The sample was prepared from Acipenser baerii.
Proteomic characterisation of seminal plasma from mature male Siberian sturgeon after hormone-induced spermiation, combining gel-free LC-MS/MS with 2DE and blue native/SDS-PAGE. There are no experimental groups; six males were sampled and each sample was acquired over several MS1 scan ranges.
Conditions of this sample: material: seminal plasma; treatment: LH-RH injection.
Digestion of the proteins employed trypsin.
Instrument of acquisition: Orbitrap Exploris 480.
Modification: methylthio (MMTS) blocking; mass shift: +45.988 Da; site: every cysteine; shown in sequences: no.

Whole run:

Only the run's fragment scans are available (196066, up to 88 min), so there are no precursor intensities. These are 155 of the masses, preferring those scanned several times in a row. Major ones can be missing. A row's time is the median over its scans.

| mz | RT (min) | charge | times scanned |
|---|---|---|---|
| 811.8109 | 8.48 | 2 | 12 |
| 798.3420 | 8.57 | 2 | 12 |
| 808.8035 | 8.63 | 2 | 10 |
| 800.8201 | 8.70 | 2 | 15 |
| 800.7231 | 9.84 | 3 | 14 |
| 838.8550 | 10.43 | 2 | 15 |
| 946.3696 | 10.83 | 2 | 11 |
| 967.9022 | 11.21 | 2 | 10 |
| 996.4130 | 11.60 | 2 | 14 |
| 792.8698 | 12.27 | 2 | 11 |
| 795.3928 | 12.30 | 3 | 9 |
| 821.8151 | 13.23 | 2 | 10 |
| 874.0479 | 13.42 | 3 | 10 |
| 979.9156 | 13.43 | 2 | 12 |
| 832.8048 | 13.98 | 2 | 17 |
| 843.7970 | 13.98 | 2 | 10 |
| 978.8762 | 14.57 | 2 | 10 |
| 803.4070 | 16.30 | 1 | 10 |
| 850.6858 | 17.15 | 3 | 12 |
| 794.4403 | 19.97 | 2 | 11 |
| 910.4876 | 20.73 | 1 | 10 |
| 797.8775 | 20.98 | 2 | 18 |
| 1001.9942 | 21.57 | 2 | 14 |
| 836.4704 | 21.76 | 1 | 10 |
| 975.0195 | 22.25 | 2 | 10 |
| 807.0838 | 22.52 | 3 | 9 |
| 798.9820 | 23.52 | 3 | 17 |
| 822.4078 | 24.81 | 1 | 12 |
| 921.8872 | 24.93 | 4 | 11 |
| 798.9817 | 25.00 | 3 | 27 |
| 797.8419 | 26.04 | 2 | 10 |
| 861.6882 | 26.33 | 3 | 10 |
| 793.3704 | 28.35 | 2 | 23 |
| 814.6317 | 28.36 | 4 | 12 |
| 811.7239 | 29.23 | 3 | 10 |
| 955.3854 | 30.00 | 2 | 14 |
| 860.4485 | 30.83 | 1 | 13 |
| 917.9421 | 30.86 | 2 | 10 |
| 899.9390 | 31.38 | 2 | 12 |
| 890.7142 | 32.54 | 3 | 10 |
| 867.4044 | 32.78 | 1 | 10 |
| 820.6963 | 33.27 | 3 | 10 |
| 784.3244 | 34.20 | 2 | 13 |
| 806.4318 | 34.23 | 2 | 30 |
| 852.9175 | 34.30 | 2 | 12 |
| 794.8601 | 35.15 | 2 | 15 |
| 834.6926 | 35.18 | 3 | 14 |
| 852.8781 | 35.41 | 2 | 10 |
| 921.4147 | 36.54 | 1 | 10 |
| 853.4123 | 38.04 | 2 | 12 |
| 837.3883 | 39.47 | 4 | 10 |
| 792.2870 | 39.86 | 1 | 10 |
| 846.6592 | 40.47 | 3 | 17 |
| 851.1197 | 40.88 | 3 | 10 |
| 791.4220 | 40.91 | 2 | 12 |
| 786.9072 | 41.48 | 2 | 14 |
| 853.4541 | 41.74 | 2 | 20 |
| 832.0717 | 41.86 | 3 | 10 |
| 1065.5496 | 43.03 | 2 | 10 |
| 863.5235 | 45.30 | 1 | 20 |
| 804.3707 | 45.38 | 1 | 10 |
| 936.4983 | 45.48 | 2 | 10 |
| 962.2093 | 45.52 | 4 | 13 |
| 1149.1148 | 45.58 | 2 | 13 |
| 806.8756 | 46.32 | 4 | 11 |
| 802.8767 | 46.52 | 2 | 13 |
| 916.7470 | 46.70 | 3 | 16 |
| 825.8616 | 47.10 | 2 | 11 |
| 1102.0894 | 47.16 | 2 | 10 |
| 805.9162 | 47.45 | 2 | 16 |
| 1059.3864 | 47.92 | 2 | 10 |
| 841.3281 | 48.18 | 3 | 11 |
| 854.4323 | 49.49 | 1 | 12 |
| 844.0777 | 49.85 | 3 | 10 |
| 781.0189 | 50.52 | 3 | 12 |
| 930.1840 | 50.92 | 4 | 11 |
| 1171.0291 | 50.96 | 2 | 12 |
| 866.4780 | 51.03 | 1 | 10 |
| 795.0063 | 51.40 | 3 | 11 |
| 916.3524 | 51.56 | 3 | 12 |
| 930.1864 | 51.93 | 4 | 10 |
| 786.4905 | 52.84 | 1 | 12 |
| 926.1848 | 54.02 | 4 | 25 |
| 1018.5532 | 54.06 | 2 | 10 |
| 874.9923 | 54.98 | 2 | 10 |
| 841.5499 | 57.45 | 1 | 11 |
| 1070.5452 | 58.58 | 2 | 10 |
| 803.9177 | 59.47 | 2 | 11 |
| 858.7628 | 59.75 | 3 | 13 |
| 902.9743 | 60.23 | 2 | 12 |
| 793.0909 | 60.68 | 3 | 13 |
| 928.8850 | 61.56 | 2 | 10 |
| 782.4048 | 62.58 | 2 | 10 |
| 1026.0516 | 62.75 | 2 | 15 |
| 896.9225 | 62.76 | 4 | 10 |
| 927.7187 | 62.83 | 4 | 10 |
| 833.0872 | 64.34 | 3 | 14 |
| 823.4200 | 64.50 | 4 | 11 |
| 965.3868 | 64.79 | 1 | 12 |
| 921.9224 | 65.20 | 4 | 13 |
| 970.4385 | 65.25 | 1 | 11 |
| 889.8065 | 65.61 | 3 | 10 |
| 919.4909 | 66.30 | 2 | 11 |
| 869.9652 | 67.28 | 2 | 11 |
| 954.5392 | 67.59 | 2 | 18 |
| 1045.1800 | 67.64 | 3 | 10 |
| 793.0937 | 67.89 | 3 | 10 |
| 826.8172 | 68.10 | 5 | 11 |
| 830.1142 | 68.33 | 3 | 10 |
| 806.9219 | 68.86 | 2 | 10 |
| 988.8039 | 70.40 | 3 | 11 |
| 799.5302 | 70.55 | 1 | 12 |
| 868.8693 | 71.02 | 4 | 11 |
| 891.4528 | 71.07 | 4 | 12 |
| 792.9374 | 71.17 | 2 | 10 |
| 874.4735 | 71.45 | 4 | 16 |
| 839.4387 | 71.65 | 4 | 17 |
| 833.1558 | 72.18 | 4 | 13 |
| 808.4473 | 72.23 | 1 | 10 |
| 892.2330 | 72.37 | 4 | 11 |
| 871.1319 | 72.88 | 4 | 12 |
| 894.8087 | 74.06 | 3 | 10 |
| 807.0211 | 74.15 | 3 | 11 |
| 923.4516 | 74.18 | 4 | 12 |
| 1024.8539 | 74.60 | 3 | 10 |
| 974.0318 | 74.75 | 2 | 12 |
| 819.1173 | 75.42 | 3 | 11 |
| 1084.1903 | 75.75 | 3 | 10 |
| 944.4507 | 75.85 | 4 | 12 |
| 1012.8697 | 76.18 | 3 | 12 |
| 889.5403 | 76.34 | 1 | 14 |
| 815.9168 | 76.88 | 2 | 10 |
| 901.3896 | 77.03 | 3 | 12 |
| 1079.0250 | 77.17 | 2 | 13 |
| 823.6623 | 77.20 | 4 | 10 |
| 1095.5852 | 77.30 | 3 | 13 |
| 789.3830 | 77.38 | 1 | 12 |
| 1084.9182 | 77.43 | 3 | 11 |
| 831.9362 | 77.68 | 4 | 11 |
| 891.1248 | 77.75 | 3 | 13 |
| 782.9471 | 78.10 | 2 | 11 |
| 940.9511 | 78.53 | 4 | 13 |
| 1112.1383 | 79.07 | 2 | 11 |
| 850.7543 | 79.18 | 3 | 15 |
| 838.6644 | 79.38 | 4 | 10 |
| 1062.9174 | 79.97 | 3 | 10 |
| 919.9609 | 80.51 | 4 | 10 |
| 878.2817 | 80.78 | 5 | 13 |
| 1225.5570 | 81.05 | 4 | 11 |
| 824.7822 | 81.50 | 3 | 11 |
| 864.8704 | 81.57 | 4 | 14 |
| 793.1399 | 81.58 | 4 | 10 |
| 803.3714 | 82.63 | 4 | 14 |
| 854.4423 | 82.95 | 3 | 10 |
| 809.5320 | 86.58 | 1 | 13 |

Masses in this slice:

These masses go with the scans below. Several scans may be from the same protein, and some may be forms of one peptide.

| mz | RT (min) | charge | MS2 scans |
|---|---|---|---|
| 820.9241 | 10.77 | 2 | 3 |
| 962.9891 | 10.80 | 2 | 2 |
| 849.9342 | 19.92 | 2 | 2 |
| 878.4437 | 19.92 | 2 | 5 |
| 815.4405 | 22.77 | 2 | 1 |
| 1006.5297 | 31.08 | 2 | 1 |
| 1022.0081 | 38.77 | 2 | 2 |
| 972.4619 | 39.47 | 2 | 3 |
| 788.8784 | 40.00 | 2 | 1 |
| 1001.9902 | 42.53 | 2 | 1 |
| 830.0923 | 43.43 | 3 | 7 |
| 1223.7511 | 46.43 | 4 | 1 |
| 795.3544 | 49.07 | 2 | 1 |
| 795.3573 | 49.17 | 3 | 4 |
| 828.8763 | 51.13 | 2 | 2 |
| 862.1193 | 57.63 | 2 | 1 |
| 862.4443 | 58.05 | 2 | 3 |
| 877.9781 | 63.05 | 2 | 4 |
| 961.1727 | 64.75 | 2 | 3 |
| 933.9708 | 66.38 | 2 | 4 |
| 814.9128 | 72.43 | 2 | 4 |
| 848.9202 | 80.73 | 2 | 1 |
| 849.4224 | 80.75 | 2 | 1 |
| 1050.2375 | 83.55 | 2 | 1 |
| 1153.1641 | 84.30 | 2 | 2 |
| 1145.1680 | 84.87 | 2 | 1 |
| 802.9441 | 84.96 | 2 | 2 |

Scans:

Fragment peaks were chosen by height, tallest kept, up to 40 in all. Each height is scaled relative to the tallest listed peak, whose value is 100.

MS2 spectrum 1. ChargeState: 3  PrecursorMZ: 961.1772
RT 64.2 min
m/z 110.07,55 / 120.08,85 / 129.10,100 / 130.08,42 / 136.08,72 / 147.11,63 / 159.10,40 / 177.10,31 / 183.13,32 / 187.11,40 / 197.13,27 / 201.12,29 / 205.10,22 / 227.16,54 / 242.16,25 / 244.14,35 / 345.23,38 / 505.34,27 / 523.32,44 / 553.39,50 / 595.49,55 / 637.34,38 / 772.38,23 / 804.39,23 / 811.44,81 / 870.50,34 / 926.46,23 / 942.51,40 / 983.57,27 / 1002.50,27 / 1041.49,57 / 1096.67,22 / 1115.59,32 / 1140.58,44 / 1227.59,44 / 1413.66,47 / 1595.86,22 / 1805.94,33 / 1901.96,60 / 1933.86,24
Peaks accounted for:
m/z 120.08: immonium F
m/z 811.44: y7
m/z 136.08: immonium Y
m/z 147.11: y1
m/z 1041.49: y9
m/z 1413.66: y13
m/z 1227.59: y11
m/z 870.50: b8
m/z 983.57: b9
m/z 197.13: y3^2+
m/z 926.46: y8
m/z 1096.67: b10
Rank 1: IIVETGKEILVGDVGESVDDPYASFVK via the M+2 peak (very likely, 90%)

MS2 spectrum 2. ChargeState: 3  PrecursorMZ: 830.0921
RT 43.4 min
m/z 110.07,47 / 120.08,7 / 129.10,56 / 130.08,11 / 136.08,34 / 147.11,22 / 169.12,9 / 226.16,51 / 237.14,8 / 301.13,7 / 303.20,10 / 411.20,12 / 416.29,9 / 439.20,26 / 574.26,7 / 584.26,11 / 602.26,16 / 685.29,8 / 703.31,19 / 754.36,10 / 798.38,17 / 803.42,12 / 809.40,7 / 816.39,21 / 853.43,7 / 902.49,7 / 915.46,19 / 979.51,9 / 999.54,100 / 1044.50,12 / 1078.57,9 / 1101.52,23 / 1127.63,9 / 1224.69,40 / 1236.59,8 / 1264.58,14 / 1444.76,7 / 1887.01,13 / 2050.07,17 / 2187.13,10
Peaks accounted for:
m/z 999.54: y9
m/z 129.10: y1-H2O
m/z 226.16: internal-PK
m/z 110.07: immonium H
m/z 1224.69: y11
m/z 136.08: immonium Y
m/z 439.20: b4
m/z 1101.52: b10
m/z 147.11: y1
m/z 816.39: b7
m/z 703.31: b6
m/z 915.46: b8
m/z 2050.07: y18
m/z 798.38: b7-H2O
m/z 602.26: b5
m/z 1264.58: b11
m/z 1887.01: y17
m/z 803.42: y7
m/z 411.20: a4
m/z 1044.50: b9
m/z 584.26: internal-PVEEE
m/z 2187.13: y19
m/z 303.20: y3
m/z 416.29: y4
m/z 1127.63: y10
m/z 1236.59: a11
m/z 685.29: b6-H2O
m/z 237.14: internal-VH
m/z 902.49: y8
m/z 1444.76: y13
m/z 301.13: internal-HY
m/z 574.26: a5
Rank 1: SDVHYTLVEGYPKPVEEELGVK (near certain, 99%)

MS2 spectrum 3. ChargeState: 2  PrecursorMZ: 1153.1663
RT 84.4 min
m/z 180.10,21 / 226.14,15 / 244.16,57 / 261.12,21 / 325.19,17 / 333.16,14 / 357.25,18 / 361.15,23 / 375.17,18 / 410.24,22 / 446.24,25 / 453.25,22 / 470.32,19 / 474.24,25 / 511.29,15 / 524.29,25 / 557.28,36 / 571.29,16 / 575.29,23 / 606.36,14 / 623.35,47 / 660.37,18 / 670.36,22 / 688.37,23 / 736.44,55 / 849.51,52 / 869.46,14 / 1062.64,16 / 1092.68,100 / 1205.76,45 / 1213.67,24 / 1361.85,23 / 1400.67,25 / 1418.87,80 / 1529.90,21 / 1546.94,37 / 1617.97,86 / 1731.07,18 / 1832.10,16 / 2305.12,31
Peaks accounted for:
m/z 1092.68: y10
m/z 1617.97: y16
m/z 1418.87: y14
m/z 623.35: internal-PNIQAV
m/z 1205.76: y11
m/z 1546.94: y15
m/z 557.28: b6-H2O
m/z 524.29: internal-PNIQA
m/z 446.24: a5
m/z 474.24: b5
m/z 1213.67: b13
m/z 575.29: b6
m/z 361.15: internal-M[Oxidation]GGV
m/z 688.37: b7
m/z 1361.85: y13
m/z 670.36: b7-H2O
m/z 453.25: internal-PNIQ
m/z 410.24: b5-CH4SO
m/z 1529.90: y15-NH3
m/z 261.12: b2
m/z 1731.07: y17
m/z 375.17: b4
m/z 357.25: y3
m/z 325.19: internal-LPN
m/z 1832.10: y18
m/z 511.29: b6-CH4SO
m/z 869.46: b9-H2O
Rank 1: LM[Oxidation]GGVTIAQGGVLPNIQAVLLPK (near certain, 99%)

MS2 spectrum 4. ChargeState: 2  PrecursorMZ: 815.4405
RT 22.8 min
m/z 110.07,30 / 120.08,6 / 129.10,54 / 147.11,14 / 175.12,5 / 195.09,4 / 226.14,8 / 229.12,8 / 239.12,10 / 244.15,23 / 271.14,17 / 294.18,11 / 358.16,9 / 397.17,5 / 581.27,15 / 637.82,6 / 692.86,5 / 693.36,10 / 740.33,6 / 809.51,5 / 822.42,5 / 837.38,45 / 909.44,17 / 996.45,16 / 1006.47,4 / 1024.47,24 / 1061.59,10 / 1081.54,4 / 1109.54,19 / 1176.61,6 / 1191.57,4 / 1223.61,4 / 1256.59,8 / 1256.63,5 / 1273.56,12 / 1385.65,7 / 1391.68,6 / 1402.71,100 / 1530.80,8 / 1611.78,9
Peaks accounted for:
m/z 1402.71: y11
m/z 129.10: y1-H2O
m/z 110.07: immonium H
m/z 147.11: y1
m/z 294.18: y2
m/z 1061.59: y8
m/z 693.36: y11-NH3^2+
m/z 1530.80: y12
m/z 1176.61: y9
m/z 120.08: immonium F
m/z 692.86: y11-H2O^2+
m/z 809.51: y6
m/z 1223.61: b10
Rank 1: VKPEDHDRVFIFK (near certain, 99%)

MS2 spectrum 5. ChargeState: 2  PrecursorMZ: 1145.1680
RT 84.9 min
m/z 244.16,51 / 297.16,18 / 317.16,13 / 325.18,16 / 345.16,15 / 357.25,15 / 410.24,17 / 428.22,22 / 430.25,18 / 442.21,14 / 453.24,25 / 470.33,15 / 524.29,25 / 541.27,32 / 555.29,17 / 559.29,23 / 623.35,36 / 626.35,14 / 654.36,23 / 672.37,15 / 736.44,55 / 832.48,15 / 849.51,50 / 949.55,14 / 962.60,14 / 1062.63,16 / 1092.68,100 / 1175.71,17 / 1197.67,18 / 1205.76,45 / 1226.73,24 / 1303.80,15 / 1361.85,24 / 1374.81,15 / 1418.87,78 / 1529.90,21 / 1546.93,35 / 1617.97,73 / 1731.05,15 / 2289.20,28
Compared with scan 3, the neutral mass is about 16.00 Da lighter. Recurring here: that scan's y3, y10, y11, y13, y14, y15, y16 and y17. Shifted by that mass: scan 3's b6 to 559.29, b7 to 672.37, b13 to 1197.67.
Peaks accounted for:
m/z 1092.68: y10
m/z 1418.87: y14
m/z 1617.97: y16
m/z 244.16: y2
m/z 1205.76: y11
m/z 623.35: internal-PNIQAV
m/z 1546.93: y15
m/z 453.24: internal-PNIQ
m/z 524.29: internal-PNIQA
m/z 1361.85: y13
m/z 654.36: b7-H2O
m/z 559.29: b6
m/z 1529.90: y15-NH3
m/z 1197.67: b13
m/z 470.33: y4
m/z 345.16: internal-MGGV
m/z 672.37: b7
m/z 357.25: y3
m/z 1731.05: y17
Rank 1: LMGGVTIAQGGVLPNIQAVLLPK (very likely, 90%)

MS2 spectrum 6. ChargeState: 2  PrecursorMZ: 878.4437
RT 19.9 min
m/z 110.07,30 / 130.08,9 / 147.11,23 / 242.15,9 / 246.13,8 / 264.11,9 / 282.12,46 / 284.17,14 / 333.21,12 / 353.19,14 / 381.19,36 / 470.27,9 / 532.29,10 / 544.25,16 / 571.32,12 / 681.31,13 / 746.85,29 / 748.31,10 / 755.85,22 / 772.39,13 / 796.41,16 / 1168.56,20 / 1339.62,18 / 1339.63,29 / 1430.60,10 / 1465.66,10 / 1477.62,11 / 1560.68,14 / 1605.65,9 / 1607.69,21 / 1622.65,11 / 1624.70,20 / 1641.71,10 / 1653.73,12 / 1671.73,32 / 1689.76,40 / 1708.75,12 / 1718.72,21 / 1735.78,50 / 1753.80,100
Peaks accounted for:
m/z 282.12: b3
m/z 381.19: b4
m/z 110.07: immonium H
m/z 746.85: b13-H2O^2+
m/z 147.11: y1
m/z 755.85: b13^2+
m/z 544.25: b5
m/z 353.19: a4
m/z 681.31: b6
m/z 571.32: y5
m/z 333.21: y3
m/z 470.27: y4
m/z 130.08: y1-NH3
m/z 264.11: b3-H2O
Rank 1: GSHVYHYDLLTHSVK (near certain, 99%)

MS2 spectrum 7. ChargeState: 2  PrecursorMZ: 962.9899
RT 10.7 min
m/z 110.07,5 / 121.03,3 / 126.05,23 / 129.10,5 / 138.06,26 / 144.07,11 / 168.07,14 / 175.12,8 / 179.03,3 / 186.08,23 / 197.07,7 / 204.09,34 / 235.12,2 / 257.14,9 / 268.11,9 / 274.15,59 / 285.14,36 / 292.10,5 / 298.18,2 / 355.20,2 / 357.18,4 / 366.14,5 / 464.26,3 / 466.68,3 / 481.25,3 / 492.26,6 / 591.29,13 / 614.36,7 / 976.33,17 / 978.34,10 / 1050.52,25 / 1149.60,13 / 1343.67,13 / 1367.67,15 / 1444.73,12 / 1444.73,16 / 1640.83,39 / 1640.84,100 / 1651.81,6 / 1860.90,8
Peaks accounted for:
m/z 1640.84: y15
m/z 285.14: b2
m/z 1050.52: y9
m/z 1343.67: y12
m/z 1149.60: y10
m/z 1444.73: y13
m/z 257.14: a2
m/z 175.12: y1
m/z 614.36: y5
m/z 492.26: internal-PVTGH
m/z 1651.81: b15
m/z 110.07: immonium H
m/z 481.25: b4
m/z 298.18: internal-PVT
m/z 355.20: internal-PVTG
Rank 1: FHPVTGHVSEGYPKDVR (near certain, 99%)

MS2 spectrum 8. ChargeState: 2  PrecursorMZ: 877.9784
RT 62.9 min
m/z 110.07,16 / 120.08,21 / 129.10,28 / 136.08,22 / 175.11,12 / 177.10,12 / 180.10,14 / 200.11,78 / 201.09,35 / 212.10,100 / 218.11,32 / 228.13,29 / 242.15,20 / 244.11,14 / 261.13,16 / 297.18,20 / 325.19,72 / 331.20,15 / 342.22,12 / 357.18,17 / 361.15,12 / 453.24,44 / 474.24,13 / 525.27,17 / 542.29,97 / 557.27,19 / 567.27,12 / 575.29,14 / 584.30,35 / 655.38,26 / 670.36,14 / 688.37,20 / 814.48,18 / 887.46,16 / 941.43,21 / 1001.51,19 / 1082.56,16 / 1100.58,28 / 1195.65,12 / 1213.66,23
Against scan 3, the neutral mass is about 550.38 Da lighter. Recurring here: that scan's b2, b5, b6, b7 and b13. Shifted by that mass: that scan's y10 to 542.29 (y5 here), y11 to 655.38 (y6 here).
Peaks accounted for:
m/z 212.10: internal-PN
m/z 542.29: y5
m/z 325.19: internal-LPN
m/z 453.24: internal-PNIQ
m/z 201.09: y2-NH3
m/z 218.11: y2
m/z 228.13: internal-NI
m/z 1100.58: b12
m/z 655.38: y6
m/z 1213.66: b13
m/z 242.15: internal-IQ
m/z 688.37: b7
m/z 1001.51: b11
m/z 557.27: b6-H2O
m/z 525.27: y5-NH3
m/z 261.13: b2
m/z 887.46: b9
m/z 331.20: y3
m/z 670.36: b7-H2O
m/z 575.29: b6
m/z 474.24: b5
m/z 361.15: internal-M[Oxidation]GGV
m/z 1195.65: b13-H2O
Rank 1: LM[Oxidation]GGVTIAQGGVLPNIQA (near certain, 99%)

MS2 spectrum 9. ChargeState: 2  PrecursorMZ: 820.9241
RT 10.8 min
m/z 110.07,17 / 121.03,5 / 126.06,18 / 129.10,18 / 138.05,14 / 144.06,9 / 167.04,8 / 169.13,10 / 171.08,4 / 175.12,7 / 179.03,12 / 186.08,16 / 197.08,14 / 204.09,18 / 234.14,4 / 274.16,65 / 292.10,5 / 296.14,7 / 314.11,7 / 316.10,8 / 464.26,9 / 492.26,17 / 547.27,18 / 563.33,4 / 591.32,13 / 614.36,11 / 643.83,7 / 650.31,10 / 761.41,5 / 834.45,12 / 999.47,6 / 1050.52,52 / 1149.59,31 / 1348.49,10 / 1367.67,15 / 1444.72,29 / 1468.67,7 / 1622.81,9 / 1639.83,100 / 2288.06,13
Relative to scan 7, the neutral mass is about 284.13 Da lighter. Recurring here: that scan's y1, y5, y9, y10 and y13. Moved by the same mass: scan 7's b15 to 1367.67 (b13 here).
Peaks accounted for:
m/z 1050.52: y9
m/z 1149.59: y10
m/z 1444.72: y13
m/z 492.26: b5
m/z 110.07: immonium H
m/z 1367.67: b13
m/z 591.32: b6
m/z 834.45: y7
m/z 614.36: y5
m/z 169.13: a2
m/z 464.26: a5
m/z 643.83: y11^2+
m/z 296.14: internal-TGH
m/z 175.12: y1
m/z 563.33: a6
Rank 1: PVTGHVSEGYPKDVR (near certain, 99%)

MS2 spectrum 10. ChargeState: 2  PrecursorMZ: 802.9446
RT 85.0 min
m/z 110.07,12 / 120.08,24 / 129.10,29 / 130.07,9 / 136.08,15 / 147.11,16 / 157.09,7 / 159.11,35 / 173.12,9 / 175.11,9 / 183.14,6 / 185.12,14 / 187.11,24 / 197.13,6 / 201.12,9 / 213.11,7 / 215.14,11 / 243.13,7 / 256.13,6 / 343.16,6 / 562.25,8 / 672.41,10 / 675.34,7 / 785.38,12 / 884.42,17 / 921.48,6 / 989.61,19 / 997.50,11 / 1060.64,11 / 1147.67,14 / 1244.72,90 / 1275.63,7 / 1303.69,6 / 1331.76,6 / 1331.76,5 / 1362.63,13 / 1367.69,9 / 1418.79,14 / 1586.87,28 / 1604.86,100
Peaks accounted for:
m/z 1244.72: y12
m/z 187.11: b2
m/z 120.08: immonium F
m/z 989.61: y9
m/z 1418.79: y14
m/z 1147.67: y11
m/z 1060.64: y10
m/z 256.13: b3-H2O
m/z 1331.76: y13
m/z 343.16: b4-H2O
Rank 1: SVSSPSAGFLGLLLEK (very likely, 90%)

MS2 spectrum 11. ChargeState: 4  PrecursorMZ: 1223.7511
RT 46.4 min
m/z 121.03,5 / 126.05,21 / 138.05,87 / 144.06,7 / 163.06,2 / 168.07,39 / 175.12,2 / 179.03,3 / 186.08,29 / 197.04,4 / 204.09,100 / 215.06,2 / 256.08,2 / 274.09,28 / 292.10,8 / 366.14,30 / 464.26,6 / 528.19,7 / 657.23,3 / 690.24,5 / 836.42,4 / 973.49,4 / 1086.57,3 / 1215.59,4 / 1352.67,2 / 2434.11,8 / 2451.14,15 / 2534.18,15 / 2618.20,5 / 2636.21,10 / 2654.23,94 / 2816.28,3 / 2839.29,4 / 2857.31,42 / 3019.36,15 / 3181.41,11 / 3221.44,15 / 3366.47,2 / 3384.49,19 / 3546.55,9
Peaks accounted for:
m/z 204.09: oxonium HexNAc
m/z 2654.23: Y1
m/z 138.05: oxonium HexNAc fragment
m/z 2857.31: Y2
m/z 168.07: oxonium HexNAc-2H2O
m/z 366.14: oxonium HexHexNAc
m/z 186.08: oxonium HexNAc-H2O
m/z 274.09: oxonium NeuAc-H2O
m/z 2451.14: Y0
m/z 3019.36: Y3
m/z 3181.41: Y4
m/z 292.10: oxonium NeuAc
m/z 144.06: oxonium HexNAc fragment
m/z 528.19: oxonium Hex2HexNAc
m/z 464.26: y4
m/z 836.42: y8
m/z 973.49: y9
m/z 657.23: oxonium HexHexNAcNeuAc
m/z 1086.57: y10
m/z 1352.67: y12
m/z 175.12: y1
Rank 1: GSSEFTN[Glycan:HexNAc5Hex7NeuAc1]QTFHELHGSIDAAFR (very likely, 90%)

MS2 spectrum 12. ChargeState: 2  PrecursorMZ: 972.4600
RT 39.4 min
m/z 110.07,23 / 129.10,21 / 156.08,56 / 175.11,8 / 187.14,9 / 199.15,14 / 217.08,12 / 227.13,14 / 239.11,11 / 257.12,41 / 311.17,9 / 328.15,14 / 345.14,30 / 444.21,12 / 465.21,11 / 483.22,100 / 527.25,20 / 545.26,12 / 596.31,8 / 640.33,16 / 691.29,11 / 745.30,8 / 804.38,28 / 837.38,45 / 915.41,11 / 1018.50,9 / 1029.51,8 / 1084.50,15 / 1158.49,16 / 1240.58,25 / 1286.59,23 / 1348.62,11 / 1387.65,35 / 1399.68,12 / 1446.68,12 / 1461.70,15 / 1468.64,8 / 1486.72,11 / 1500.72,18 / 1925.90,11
Peaks accounted for:
m/z 1286.59: y10
m/z 527.25: b5-H2O
m/z 1158.49: y9
m/z 640.33: b6-H2O
m/z 1399.68: y11
m/z 545.26: b5
m/z 1029.51: b9-NH3
Rank 1: TSVEQLKMEACM[Oxidation]DRIK (long shot, 35%); TSVEQLKM[Oxidation]EACMDRIK (long shot, 25%)

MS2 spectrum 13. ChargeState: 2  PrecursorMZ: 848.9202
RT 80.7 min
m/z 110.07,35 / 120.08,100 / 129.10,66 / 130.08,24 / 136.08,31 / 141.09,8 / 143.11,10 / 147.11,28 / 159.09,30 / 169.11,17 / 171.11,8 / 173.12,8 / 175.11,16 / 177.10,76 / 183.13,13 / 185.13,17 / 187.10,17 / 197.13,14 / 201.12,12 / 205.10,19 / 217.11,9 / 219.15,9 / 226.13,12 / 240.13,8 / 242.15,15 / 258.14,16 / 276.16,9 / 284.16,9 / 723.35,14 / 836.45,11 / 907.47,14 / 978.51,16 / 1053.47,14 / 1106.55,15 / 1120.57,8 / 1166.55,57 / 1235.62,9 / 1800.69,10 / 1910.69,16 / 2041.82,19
Peaks accounted for:
m/z 120.08: immonium F
m/z 147.11: y1
m/z 978.51: y10
m/z 1106.55: y11
m/z 723.35: y7
m/z 907.47: y9
m/z 836.45: y8
m/z 219.15: a2
m/z 1235.62: y12
Rank 1: VFNTEQAALAICSGVK (very likely, 90%)

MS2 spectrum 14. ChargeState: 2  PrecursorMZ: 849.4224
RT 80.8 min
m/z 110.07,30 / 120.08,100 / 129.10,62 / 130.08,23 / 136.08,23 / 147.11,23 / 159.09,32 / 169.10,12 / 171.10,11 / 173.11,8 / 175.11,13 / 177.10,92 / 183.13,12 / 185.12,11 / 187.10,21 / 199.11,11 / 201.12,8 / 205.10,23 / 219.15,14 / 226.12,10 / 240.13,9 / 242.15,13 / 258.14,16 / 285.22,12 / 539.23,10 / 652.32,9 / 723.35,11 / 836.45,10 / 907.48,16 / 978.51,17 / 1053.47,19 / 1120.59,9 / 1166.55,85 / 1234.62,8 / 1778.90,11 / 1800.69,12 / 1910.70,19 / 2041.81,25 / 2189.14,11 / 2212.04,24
Peaks accounted for:
m/z 120.08: immonium F
m/z 147.11: y1
m/z 978.51: y10
m/z 907.48: y9
m/z 219.15: a2
m/z 723.35: y7
m/z 836.45: y8
m/z 539.23: y5
m/z 652.32: y6
Rank 1: VFNTEQAALAICSGVK via the M+1 peak (likely, 75%); VFN[Deamidated]TEQAALAICSGVK (long shot, 10%)

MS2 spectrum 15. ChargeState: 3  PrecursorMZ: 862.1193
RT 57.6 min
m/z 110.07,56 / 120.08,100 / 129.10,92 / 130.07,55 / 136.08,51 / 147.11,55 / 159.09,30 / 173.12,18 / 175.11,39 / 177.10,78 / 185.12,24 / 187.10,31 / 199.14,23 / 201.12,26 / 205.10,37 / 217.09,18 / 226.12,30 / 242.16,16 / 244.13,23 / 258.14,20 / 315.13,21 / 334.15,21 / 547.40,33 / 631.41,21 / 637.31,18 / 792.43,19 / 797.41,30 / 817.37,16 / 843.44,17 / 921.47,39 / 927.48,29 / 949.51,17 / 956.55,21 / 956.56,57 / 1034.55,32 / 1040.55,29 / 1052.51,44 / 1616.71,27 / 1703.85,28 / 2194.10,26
Peaks accounted for:
m/z 120.08: immonium F
m/z 110.07: immonium H
m/z 921.47: y16^2+
m/z 1040.55: b10
m/z 927.48: b9
m/z 956.55: y8
Rank 1: SFVASHIANILESEEPSVQELKR via the M+1 peak (toss-up, 50%)

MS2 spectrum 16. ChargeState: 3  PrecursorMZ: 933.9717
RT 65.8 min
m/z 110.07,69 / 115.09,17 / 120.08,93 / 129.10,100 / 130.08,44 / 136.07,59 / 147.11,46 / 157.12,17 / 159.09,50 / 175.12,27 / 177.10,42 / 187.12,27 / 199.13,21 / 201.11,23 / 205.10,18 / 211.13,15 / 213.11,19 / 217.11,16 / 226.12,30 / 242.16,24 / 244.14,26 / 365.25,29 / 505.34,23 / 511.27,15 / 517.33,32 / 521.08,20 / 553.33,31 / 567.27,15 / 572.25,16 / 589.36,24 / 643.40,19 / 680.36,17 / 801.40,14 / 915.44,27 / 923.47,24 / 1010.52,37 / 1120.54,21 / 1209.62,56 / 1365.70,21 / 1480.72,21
Peaks accounted for: nothing assigned
Rank 1: unidentified

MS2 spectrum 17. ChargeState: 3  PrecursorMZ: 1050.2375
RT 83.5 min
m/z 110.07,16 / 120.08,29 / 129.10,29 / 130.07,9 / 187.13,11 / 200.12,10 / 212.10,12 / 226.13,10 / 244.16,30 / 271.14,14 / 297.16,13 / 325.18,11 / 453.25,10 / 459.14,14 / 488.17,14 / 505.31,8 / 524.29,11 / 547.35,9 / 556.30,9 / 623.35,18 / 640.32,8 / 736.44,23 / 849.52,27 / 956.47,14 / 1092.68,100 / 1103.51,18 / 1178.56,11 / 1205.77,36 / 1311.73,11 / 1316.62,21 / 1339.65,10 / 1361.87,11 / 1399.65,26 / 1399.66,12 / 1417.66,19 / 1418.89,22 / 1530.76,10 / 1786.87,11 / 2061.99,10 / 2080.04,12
Peaks accounted for:
m/z 1092.68: y10
m/z 1205.77: y11
m/z 1399.65: b13-H2O
m/z 1418.89: y14
m/z 1316.62: b12
m/z 1417.66: b13
m/z 623.35: internal-PNIQAV
m/z 1103.51: b9
m/z 956.47: b8
m/z 488.17: b4
m/z 1786.87: b17
m/z 524.29: internal-PNIQA
m/z 1361.87: y13
m/z 453.25: internal-PNIQ
m/z 1530.76: b14
Rank 1: NDEELNKLM[Oxidation]GGVTIAQGGVLPNIQAVLLPK via the M+1 peak (very likely, 85%); NDEELNKLM[Oxidation]GGVTIAQ[Deamidated]GGVLPNIQAVLLPK (long shot, 5%)

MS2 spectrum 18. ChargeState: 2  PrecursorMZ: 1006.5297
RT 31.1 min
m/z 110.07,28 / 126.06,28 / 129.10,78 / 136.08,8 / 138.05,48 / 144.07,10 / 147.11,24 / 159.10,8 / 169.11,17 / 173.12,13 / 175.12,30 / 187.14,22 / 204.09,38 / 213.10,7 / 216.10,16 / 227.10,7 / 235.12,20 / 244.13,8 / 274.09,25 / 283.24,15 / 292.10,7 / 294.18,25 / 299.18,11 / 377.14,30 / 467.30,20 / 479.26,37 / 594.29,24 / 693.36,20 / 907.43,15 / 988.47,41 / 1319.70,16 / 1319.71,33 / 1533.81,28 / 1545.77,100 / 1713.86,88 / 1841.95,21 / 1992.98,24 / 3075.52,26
Peaks accounted for:
m/z 1545.77: y14
m/z 1713.86: y16
m/z 479.26: y4
m/z 1319.71: b13
m/z 1533.81: b15
m/z 110.07: immonium H
m/z 294.18: y2
m/z 147.11: y1
m/z 594.29: y5
m/z 1841.95: y17
m/z 467.30: b5
m/z 235.12: internal-PH
m/z 693.36: y6
m/z 244.13: internal-ATA
Rank 1: IGKPAPHFEATAVVDGQFK (very likely, 90%)

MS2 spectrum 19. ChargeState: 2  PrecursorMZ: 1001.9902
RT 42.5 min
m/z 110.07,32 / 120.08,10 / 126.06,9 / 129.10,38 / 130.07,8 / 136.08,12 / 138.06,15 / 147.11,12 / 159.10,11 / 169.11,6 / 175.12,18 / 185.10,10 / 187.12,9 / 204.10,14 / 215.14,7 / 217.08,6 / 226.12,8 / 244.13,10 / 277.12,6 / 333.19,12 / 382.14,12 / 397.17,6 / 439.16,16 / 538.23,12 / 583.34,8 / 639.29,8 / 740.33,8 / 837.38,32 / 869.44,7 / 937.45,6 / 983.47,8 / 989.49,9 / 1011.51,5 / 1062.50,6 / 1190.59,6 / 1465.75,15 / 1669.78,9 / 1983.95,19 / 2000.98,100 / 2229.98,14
Peaks accounted for:
m/z 129.10: y1-H2O
m/z 110.07: immonium H
m/z 439.16: b4
m/z 1465.75: y11
m/z 382.14: b3
m/z 147.11: y1
m/z 136.08: immonium Y
m/z 333.19: y2
m/z 538.23: b5
m/z 120.08: immonium F
m/z 583.34: y4
m/z 1062.50: b9
m/z 217.08: a2
m/z 1190.59: b10
Rank 1: DEHGVTYFIKDDHLWK (near certain, 99%)

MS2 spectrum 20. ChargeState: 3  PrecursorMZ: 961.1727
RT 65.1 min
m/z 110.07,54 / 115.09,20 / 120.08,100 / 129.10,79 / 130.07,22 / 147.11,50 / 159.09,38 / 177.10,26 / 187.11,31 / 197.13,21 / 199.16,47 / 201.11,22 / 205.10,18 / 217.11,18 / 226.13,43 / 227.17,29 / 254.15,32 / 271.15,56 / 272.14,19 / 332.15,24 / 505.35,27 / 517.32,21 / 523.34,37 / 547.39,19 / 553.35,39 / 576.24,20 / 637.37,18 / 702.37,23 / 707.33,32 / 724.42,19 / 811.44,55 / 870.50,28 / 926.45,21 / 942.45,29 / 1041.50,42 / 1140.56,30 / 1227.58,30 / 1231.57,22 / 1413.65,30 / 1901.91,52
Peaks accounted for:
m/z 120.08: immonium F
m/z 811.44: y7
m/z 1041.50: y9
m/z 707.33: y13^2+
m/z 1413.65: y13
m/z 1227.58: y11
m/z 1140.56: y10
m/z 870.50: b8
m/z 197.13: y3^2+
m/z 926.45: y8
m/z 724.42: b7-NH3
Rank 1: IIVETGKEILVGDVGESVDDPYASFVK via the M+2 peak (very likely, 90%)

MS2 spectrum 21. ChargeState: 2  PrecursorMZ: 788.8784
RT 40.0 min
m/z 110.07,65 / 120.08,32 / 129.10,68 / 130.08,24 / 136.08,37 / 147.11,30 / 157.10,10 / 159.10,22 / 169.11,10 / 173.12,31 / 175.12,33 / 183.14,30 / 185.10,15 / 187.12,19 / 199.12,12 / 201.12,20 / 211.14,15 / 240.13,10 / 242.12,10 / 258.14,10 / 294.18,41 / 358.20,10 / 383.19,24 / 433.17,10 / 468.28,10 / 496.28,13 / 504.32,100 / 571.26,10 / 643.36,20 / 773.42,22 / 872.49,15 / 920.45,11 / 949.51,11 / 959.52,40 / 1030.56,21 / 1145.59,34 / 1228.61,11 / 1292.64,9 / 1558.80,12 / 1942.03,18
Peaks accounted for:
m/z 959.52: y8
m/z 1145.59: y10
m/z 175.12: y1
m/z 773.42: y6
m/z 1030.56: y9
m/z 872.49: y7
m/z 1292.64: y11
Rank 1: GNLM[Oxidation]DASVEQDLIR (very likely, 90%)

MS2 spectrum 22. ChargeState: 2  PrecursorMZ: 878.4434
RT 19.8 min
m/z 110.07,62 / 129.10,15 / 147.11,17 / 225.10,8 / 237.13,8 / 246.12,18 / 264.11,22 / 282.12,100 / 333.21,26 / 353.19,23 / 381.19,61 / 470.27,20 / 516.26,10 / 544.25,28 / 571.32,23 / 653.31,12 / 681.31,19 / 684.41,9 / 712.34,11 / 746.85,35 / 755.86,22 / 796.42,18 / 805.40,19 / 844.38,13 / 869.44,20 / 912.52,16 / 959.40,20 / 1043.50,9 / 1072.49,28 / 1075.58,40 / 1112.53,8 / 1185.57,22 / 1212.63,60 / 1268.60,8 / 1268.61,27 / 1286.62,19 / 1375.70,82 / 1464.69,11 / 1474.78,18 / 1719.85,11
Same precursor as scan 6 and at about the same time. The peaks in common include scan 6's b4, b5, b6, b13^2+, y1, y3, y4 and y5.
Peaks accounted for:
m/z 282.12: b3
m/z 1375.70: y11
m/z 110.07: immonium H
m/z 381.19: b4
m/z 1212.63: y10
m/z 1075.58: y9
m/z 746.85: b13-H2O^2+
m/z 544.25: b5
m/z 1072.49: b9
m/z 1268.61: b11-H2O
m/z 333.21: y3
m/z 571.32: y5
m/z 353.19: a4
m/z 1185.57: b10
m/z 264.11: b3-H2O
m/z 755.86: b13^2+
m/z 869.44: p-H2O^2+
m/z 470.27: y4
m/z 959.40: b8
m/z 1286.62: b11
m/z 681.31: b6
m/z 805.40: b14^2+
m/z 1474.78: y12
m/z 147.11: y1
m/z 912.52: y8
m/z 129.10: y1-H2O
m/z 844.38: b7
m/z 653.31: a6
m/z 712.34: b12^2+
m/z 516.26: a5
m/z 684.41: y6
m/z 225.10: internal-SH
m/z 237.13: internal-HV
Rank 1: GSHVYHYDLLTHSVK (near certain, 99%)

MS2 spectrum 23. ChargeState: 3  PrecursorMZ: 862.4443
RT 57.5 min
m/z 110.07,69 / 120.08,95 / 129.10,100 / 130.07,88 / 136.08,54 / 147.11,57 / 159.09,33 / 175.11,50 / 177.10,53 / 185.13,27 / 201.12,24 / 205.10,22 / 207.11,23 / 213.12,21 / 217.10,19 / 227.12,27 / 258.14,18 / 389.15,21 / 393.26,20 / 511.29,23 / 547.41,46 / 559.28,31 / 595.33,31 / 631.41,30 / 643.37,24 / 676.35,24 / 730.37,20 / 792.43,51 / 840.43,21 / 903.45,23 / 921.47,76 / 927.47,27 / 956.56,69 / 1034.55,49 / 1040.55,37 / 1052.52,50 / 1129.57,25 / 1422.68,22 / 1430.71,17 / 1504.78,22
Peaks accounted for:
m/z 120.08: immonium F
m/z 921.47: y16^2+
m/z 956.56: y8
m/z 110.07: immonium H
m/z 1040.55: b10
m/z 927.47: b9
m/z 676.35: b13-H2O^2+
m/z 207.11: a2
m/z 217.10: b2-H2O
m/z 1430.71: y12
Rank 1: SFVASHIANILESEEPSVQELKR via the M+2 peak (toss-up, 60%)

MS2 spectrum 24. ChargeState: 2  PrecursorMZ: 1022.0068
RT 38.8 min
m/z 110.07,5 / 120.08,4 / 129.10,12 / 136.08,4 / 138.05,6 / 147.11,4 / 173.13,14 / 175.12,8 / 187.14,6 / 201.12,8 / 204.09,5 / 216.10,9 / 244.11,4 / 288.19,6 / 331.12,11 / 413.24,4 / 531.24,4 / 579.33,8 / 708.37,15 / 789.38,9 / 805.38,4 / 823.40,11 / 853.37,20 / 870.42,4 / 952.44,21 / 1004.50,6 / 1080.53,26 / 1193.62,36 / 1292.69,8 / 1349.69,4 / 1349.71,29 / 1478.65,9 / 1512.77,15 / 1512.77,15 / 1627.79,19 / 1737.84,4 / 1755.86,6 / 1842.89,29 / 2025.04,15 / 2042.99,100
Peaks accounted for:
m/z 2042.99: p
m/z 1193.62: y10
m/z 1349.71: y12
m/z 1842.89: y16
m/z 1080.53: y9
m/z 952.44: y8
m/z 1627.79: y14
m/z 708.37: y6
m/z 1512.77: y13
m/z 173.13: a2
m/z 823.40: y7
m/z 331.12: internal-SQD
m/z 216.10: internal-SQ
m/z 175.12: y1
m/z 1292.69: y11
m/z 201.12: b2
m/z 579.33: y5
m/z 1755.86: y15
m/z 136.08: immonium Y
m/z 531.24: b5
m/z 1737.84: y15-H2O
m/z 805.38: y7-H2O
Rank 1: SISQDYGVLKEDEGIAYR (near certain, 99%)

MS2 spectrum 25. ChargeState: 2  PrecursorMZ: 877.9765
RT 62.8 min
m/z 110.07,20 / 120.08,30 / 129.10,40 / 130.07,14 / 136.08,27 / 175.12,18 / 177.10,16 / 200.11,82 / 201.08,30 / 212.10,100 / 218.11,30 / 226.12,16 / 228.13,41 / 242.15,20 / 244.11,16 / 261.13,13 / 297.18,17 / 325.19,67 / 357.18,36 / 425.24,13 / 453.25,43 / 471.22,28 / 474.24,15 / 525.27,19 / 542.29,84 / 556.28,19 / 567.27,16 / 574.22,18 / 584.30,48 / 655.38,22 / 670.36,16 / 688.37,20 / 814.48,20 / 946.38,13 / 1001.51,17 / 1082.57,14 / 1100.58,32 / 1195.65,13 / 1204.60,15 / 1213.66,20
The same precursor as scan 8 and at about the same time. Recurring here: scan 8's b5, b7, b11, b12, b13, y2, y5 and y6.
Peaks accounted for:
m/z 542.29: y5
m/z 325.19: internal-LPN
m/z 453.25: internal-PNIQ
m/z 1100.58: b12
m/z 218.11: y2
m/z 655.38: y6
m/z 688.37: b7
m/z 1213.66: b13
m/z 525.27: y5-NH3
m/z 1001.51: b11
m/z 670.36: b7-H2O
m/z 474.24: b5
m/z 1082.57: b12-H2O
m/z 261.13: b2
m/z 1195.65: b13-H2O
Rank 1: LM[Oxidation]GGVTIAQGGVLPNIQA (very likely, 90%)

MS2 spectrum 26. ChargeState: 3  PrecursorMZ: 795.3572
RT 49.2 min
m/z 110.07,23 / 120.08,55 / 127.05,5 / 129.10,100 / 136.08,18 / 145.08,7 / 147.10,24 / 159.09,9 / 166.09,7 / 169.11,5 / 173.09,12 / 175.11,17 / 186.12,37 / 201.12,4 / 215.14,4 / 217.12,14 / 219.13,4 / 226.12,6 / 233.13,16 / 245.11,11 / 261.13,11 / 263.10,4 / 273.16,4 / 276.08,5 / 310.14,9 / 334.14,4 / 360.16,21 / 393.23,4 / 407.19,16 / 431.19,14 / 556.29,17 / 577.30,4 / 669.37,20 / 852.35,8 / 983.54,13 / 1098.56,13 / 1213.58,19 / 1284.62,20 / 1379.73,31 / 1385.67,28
Peaks accounted for:
m/z 120.08: immonium F
m/z 1385.67: y12
m/z 360.16: internal-PFD
m/z 1284.62: y11
m/z 669.37: y5
m/z 1213.58: y10
m/z 136.08: immonium Y
m/z 556.29: y4
m/z 431.19: internal-PFDA
m/z 1098.56: y9
m/z 983.54: y8
m/z 334.14: internal-FDA
m/z 273.16: internal-SGK
Rank 1: CSGKPFDAFTADDEGKIYAFR (very likely, 90%)

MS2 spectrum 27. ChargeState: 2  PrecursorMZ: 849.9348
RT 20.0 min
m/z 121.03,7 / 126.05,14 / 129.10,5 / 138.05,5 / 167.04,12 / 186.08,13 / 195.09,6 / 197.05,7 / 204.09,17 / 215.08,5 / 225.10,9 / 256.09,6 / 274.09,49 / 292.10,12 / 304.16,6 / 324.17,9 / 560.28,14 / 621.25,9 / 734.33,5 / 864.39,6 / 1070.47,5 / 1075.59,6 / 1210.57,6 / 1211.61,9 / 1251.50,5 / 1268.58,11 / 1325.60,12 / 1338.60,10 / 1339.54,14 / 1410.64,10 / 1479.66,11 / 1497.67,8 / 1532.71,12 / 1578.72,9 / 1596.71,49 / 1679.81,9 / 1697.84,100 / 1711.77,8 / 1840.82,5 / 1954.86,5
Peaks accounted for:
m/z 225.10: b2
m/z 324.17: b3
m/z 1075.59: y9
m/z 129.10: y1-H2O
Rank 1: SHVYHYDLLTHSVK (toss-up, 40%)

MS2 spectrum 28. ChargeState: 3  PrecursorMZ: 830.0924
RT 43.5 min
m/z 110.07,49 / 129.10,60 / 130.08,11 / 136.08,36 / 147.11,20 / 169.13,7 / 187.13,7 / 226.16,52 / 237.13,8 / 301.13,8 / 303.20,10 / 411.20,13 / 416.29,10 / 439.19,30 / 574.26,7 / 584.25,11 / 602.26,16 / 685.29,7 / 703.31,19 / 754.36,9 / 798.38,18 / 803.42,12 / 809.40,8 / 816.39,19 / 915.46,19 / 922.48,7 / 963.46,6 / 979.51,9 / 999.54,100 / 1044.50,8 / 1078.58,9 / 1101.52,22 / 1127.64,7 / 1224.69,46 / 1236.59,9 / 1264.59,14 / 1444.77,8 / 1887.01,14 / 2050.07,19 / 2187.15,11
Same precursor as scan 2 and at about the same time. Recurring here: that scan's y7, y9, y10, y11, y13, y17, y18 and y19.
Peaks accounted for:
m/z 999.54: y9
m/z 129.10: y1-H2O
m/z 226.16: internal-PK
m/z 110.07: immonium H
m/z 1224.69: y11
m/z 136.08: immonium Y
m/z 439.19: b4
m/z 1101.52: b10
m/z 147.11: y1
m/z 915.46: b8
m/z 2050.07: y18
m/z 703.31: b6
m/z 816.39: b7
m/z 798.38: b7-H2O
m/z 602.26: b5
m/z 1887.01: y17
m/z 1264.59: b11
m/z 411.20: a4
m/z 803.42: y7
m/z 584.25: b5-H2O
m/z 2187.15: y19
m/z 416.29: y4
m/z 303.20: y3
m/z 1236.59: a11
m/z 1044.50: b9
m/z 1444.77: y13
m/z 301.13: internal-HY
m/z 237.13: internal-VH
m/z 574.26: a5
m/z 1127.64: y10
m/z 685.29: b6-H2O
Rank 1: SDVHYTLVEGYPKPVEEELGVK (near certain, 99%)

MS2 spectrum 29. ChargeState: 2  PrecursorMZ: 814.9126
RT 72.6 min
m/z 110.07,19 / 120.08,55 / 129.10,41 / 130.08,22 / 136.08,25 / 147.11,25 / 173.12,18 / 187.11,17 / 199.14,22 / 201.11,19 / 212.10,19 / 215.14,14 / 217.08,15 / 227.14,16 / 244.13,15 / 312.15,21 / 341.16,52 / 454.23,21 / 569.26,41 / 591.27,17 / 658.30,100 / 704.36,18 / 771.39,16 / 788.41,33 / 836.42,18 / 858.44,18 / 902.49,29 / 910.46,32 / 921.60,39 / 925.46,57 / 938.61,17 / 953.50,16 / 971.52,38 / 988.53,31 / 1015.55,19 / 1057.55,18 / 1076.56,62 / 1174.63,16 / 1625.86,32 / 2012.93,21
Peaks accounted for:
m/z 658.30: y6
m/z 925.46: y9
m/z 120.08: immonium F
m/z 569.26: internal-PNELD
m/z 971.52: b9
m/z 454.23: internal-IPNE
m/z 704.36: b6
m/z 858.44: b8
m/z 771.39: y7
Rank 1: LINSEFPGIPNELDA (toss-up, 60%)

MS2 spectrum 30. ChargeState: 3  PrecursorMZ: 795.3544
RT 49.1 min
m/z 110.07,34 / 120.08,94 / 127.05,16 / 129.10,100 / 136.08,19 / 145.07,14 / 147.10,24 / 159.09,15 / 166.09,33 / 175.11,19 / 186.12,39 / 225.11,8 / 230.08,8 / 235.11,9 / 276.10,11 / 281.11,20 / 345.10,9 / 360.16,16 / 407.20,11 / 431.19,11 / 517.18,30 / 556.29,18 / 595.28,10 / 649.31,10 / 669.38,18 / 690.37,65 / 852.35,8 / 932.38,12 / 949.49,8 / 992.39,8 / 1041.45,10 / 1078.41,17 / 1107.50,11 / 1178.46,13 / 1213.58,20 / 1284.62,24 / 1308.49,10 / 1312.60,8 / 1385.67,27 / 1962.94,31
The same precursor as scan 26 and at about the same time. Recurring here: scan 26's y4, y5, y10, y11 and y12.
Peaks accounted for:
m/z 120.08: immonium F
m/z 1962.94: y17
m/z 1385.67: y12
m/z 1284.62: y11
m/z 1213.58: y10
m/z 136.08: immonium Y
m/z 556.29: y4
m/z 669.38: y5
m/z 360.16: internal-PFD
m/z 431.19: internal-PFDA
m/z 852.35: b8
Rank 1: CSGKPFDAFTADDEGKIYAFR (very likely, 90%)

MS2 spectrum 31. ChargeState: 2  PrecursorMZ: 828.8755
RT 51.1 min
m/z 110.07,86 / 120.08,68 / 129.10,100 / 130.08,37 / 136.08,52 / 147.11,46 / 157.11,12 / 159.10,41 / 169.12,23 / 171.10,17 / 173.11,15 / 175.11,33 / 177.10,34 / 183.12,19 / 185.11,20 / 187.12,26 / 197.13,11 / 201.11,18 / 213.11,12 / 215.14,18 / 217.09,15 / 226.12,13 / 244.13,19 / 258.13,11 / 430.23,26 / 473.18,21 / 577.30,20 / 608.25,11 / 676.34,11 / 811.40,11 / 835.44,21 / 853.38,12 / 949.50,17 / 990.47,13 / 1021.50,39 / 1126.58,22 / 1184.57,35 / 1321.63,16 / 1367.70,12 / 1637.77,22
Peaks accounted for:
m/z 110.07: immonium H
m/z 136.08: immonium Y
m/z 147.11: y1
m/z 1021.50: y8
m/z 1184.57: y9
m/z 473.18: b4
m/z 835.44: y7
m/z 1321.63: y10
Rank 1: DGYHYWSITSNWK (very likely, 90%)

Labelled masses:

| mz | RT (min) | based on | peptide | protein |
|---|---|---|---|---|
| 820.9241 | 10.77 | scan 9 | PVTGHVSEGYPKDVR | Hemopexin (A0A662YXL0) |
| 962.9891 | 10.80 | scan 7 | FHPVTGHVSEGYPKDVR | Hemopexin (A0A662YXL0) |
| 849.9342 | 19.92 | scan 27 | SHVYHYDLLTHSVK (only a guess) | Hemopexin (A0A662YXL0), if the peptide is right |
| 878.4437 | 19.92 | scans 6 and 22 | GSHVYHYDLLTHSVK | Hemopexin (A0A662YXL0) |
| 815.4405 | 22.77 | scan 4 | VKPEDHDRVFIFK | Hemopexin (A0A662YXL0) |
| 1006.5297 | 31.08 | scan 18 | IGKPAPHFEATAVVDGQFK | Peroxiredoxin-2 (A0A444V508) |
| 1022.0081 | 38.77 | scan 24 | SISQDYGVLKEDEGIAYR | a variant or close relative of Peroxiredoxin-2 (A0A444V508) |
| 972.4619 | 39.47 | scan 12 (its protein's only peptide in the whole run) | TSVEQLKMEACM[Oxidation]DRIK (only a guess) | Guanine nucleotide-binding protein subunit gamma (A0A662Z0E2), if the peptide is right (rests on one peptide) |
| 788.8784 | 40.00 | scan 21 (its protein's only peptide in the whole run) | GNLM[Oxidation]DASVEQDLIR | Bardet-Biedl syndrome 2 protein homolog (A0A444UEG2) (rests on one peptide) |
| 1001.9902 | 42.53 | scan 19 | DEHGVTYFIKDDHLWK | Hemopexin (A0A662YXL0) |
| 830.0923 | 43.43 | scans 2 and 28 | SDVHYTLVEGYPKPVEEELGVK | Hemopexin (A0A662YXL0) |
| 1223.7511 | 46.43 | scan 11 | GSSEFTN[Glycan:HexNAc5Hex7NeuAc1]QTFHELHGSIDAAFR | Hemopexin (A0A662YXL0) |
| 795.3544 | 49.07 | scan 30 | CSGKPFDAFTADDEGKIYAFR | Hemopexin (A0A662YXL0) |
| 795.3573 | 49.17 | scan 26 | CSGKPFDAFTADDEGKIYAFR | Hemopexin (A0A662YXL0) |
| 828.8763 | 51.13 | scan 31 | DGYHYWSITSNWK | Hemopexin (A0A662YXL0) |
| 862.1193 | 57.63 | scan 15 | SFVASHIANILESEEPSVQELKR via the M+1 peak (uncertain) | Apolipoprotein B-100 (A0A444UMP9), if the peptide is right |
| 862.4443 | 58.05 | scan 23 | SFVASHIANILESEEPSVQELKR via the M+2 peak (uncertain) | Apolipoprotein B-100 (A0A444UMP9), if the peptide is right |
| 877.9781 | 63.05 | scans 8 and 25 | LM[Oxidation]GGVTIAQGGVLPNIQA | Histone H2A (A0A444UNK7) |
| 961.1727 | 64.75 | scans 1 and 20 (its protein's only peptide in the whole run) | IIVETGKEILVGDVGESVDDPYASFVK via the M+2 peak | E2F-associated phosphoprotein (A0A444V1P2) (rests on one peptide) |
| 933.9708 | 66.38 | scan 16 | unknown | - |
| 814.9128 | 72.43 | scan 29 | LINSEFPGIPNELDA (uncertain) | Hemopexin (A0A662YXL0), if the peptide is right |
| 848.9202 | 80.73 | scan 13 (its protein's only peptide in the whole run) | VFNTEQAALAICSGVK | ITLN1 (rests on one peptide) |
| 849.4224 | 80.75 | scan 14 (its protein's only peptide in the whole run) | VFNTEQAALAICSGVK via the M+1 peak (uncertain) | ITLN1 (rests on one peptide) |
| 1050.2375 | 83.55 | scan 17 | NDEELNKLM[Oxidation]GGVTIAQGGVLPNIQAVLLPK via the M+1 peak | Histone H2A (A0A444UNK7) |
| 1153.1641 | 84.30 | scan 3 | LM[Oxidation]GGVTIAQGGVLPNIQAVLLPK | Histone H2A (A0A444UNK7) |
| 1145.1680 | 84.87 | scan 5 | LMGGVTIAQGGVLPNIQAVLLPK | Histone H2A (A0A444UNK7) |
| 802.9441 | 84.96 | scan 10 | SVSSPSAGFLGLLLEK | Apolipoprotein B-100 (A0A444UMP9) |

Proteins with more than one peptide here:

- Scans 2, 4, 6, 7, 9, 11, 19, 22, 26, 28, 30 and 31: 9 peptides of Hemopexin (EOD39_8462, A0A662YXL0, Acipenser ruthenus). These scans cover residues 103-118, 122-143, 148-160, 212-226, 257-273, 296-316, 328-340 and 369-390 of its 484 residues. Scans 27 and 29 may belong here too.
- Scans 3, 5, 8, 17 and 25: 3 peptides of Histone H2A (EOD39_11529, A0A444UNK7, Acipenser ruthenus). These scans cover residues 90-119 of its 246 residues.
- Scans 18 and 24: 2 peptides of Peroxiredoxin-2 (EOD39_16811, A0A444V508, Acipenser ruthenus) or of its close relatives.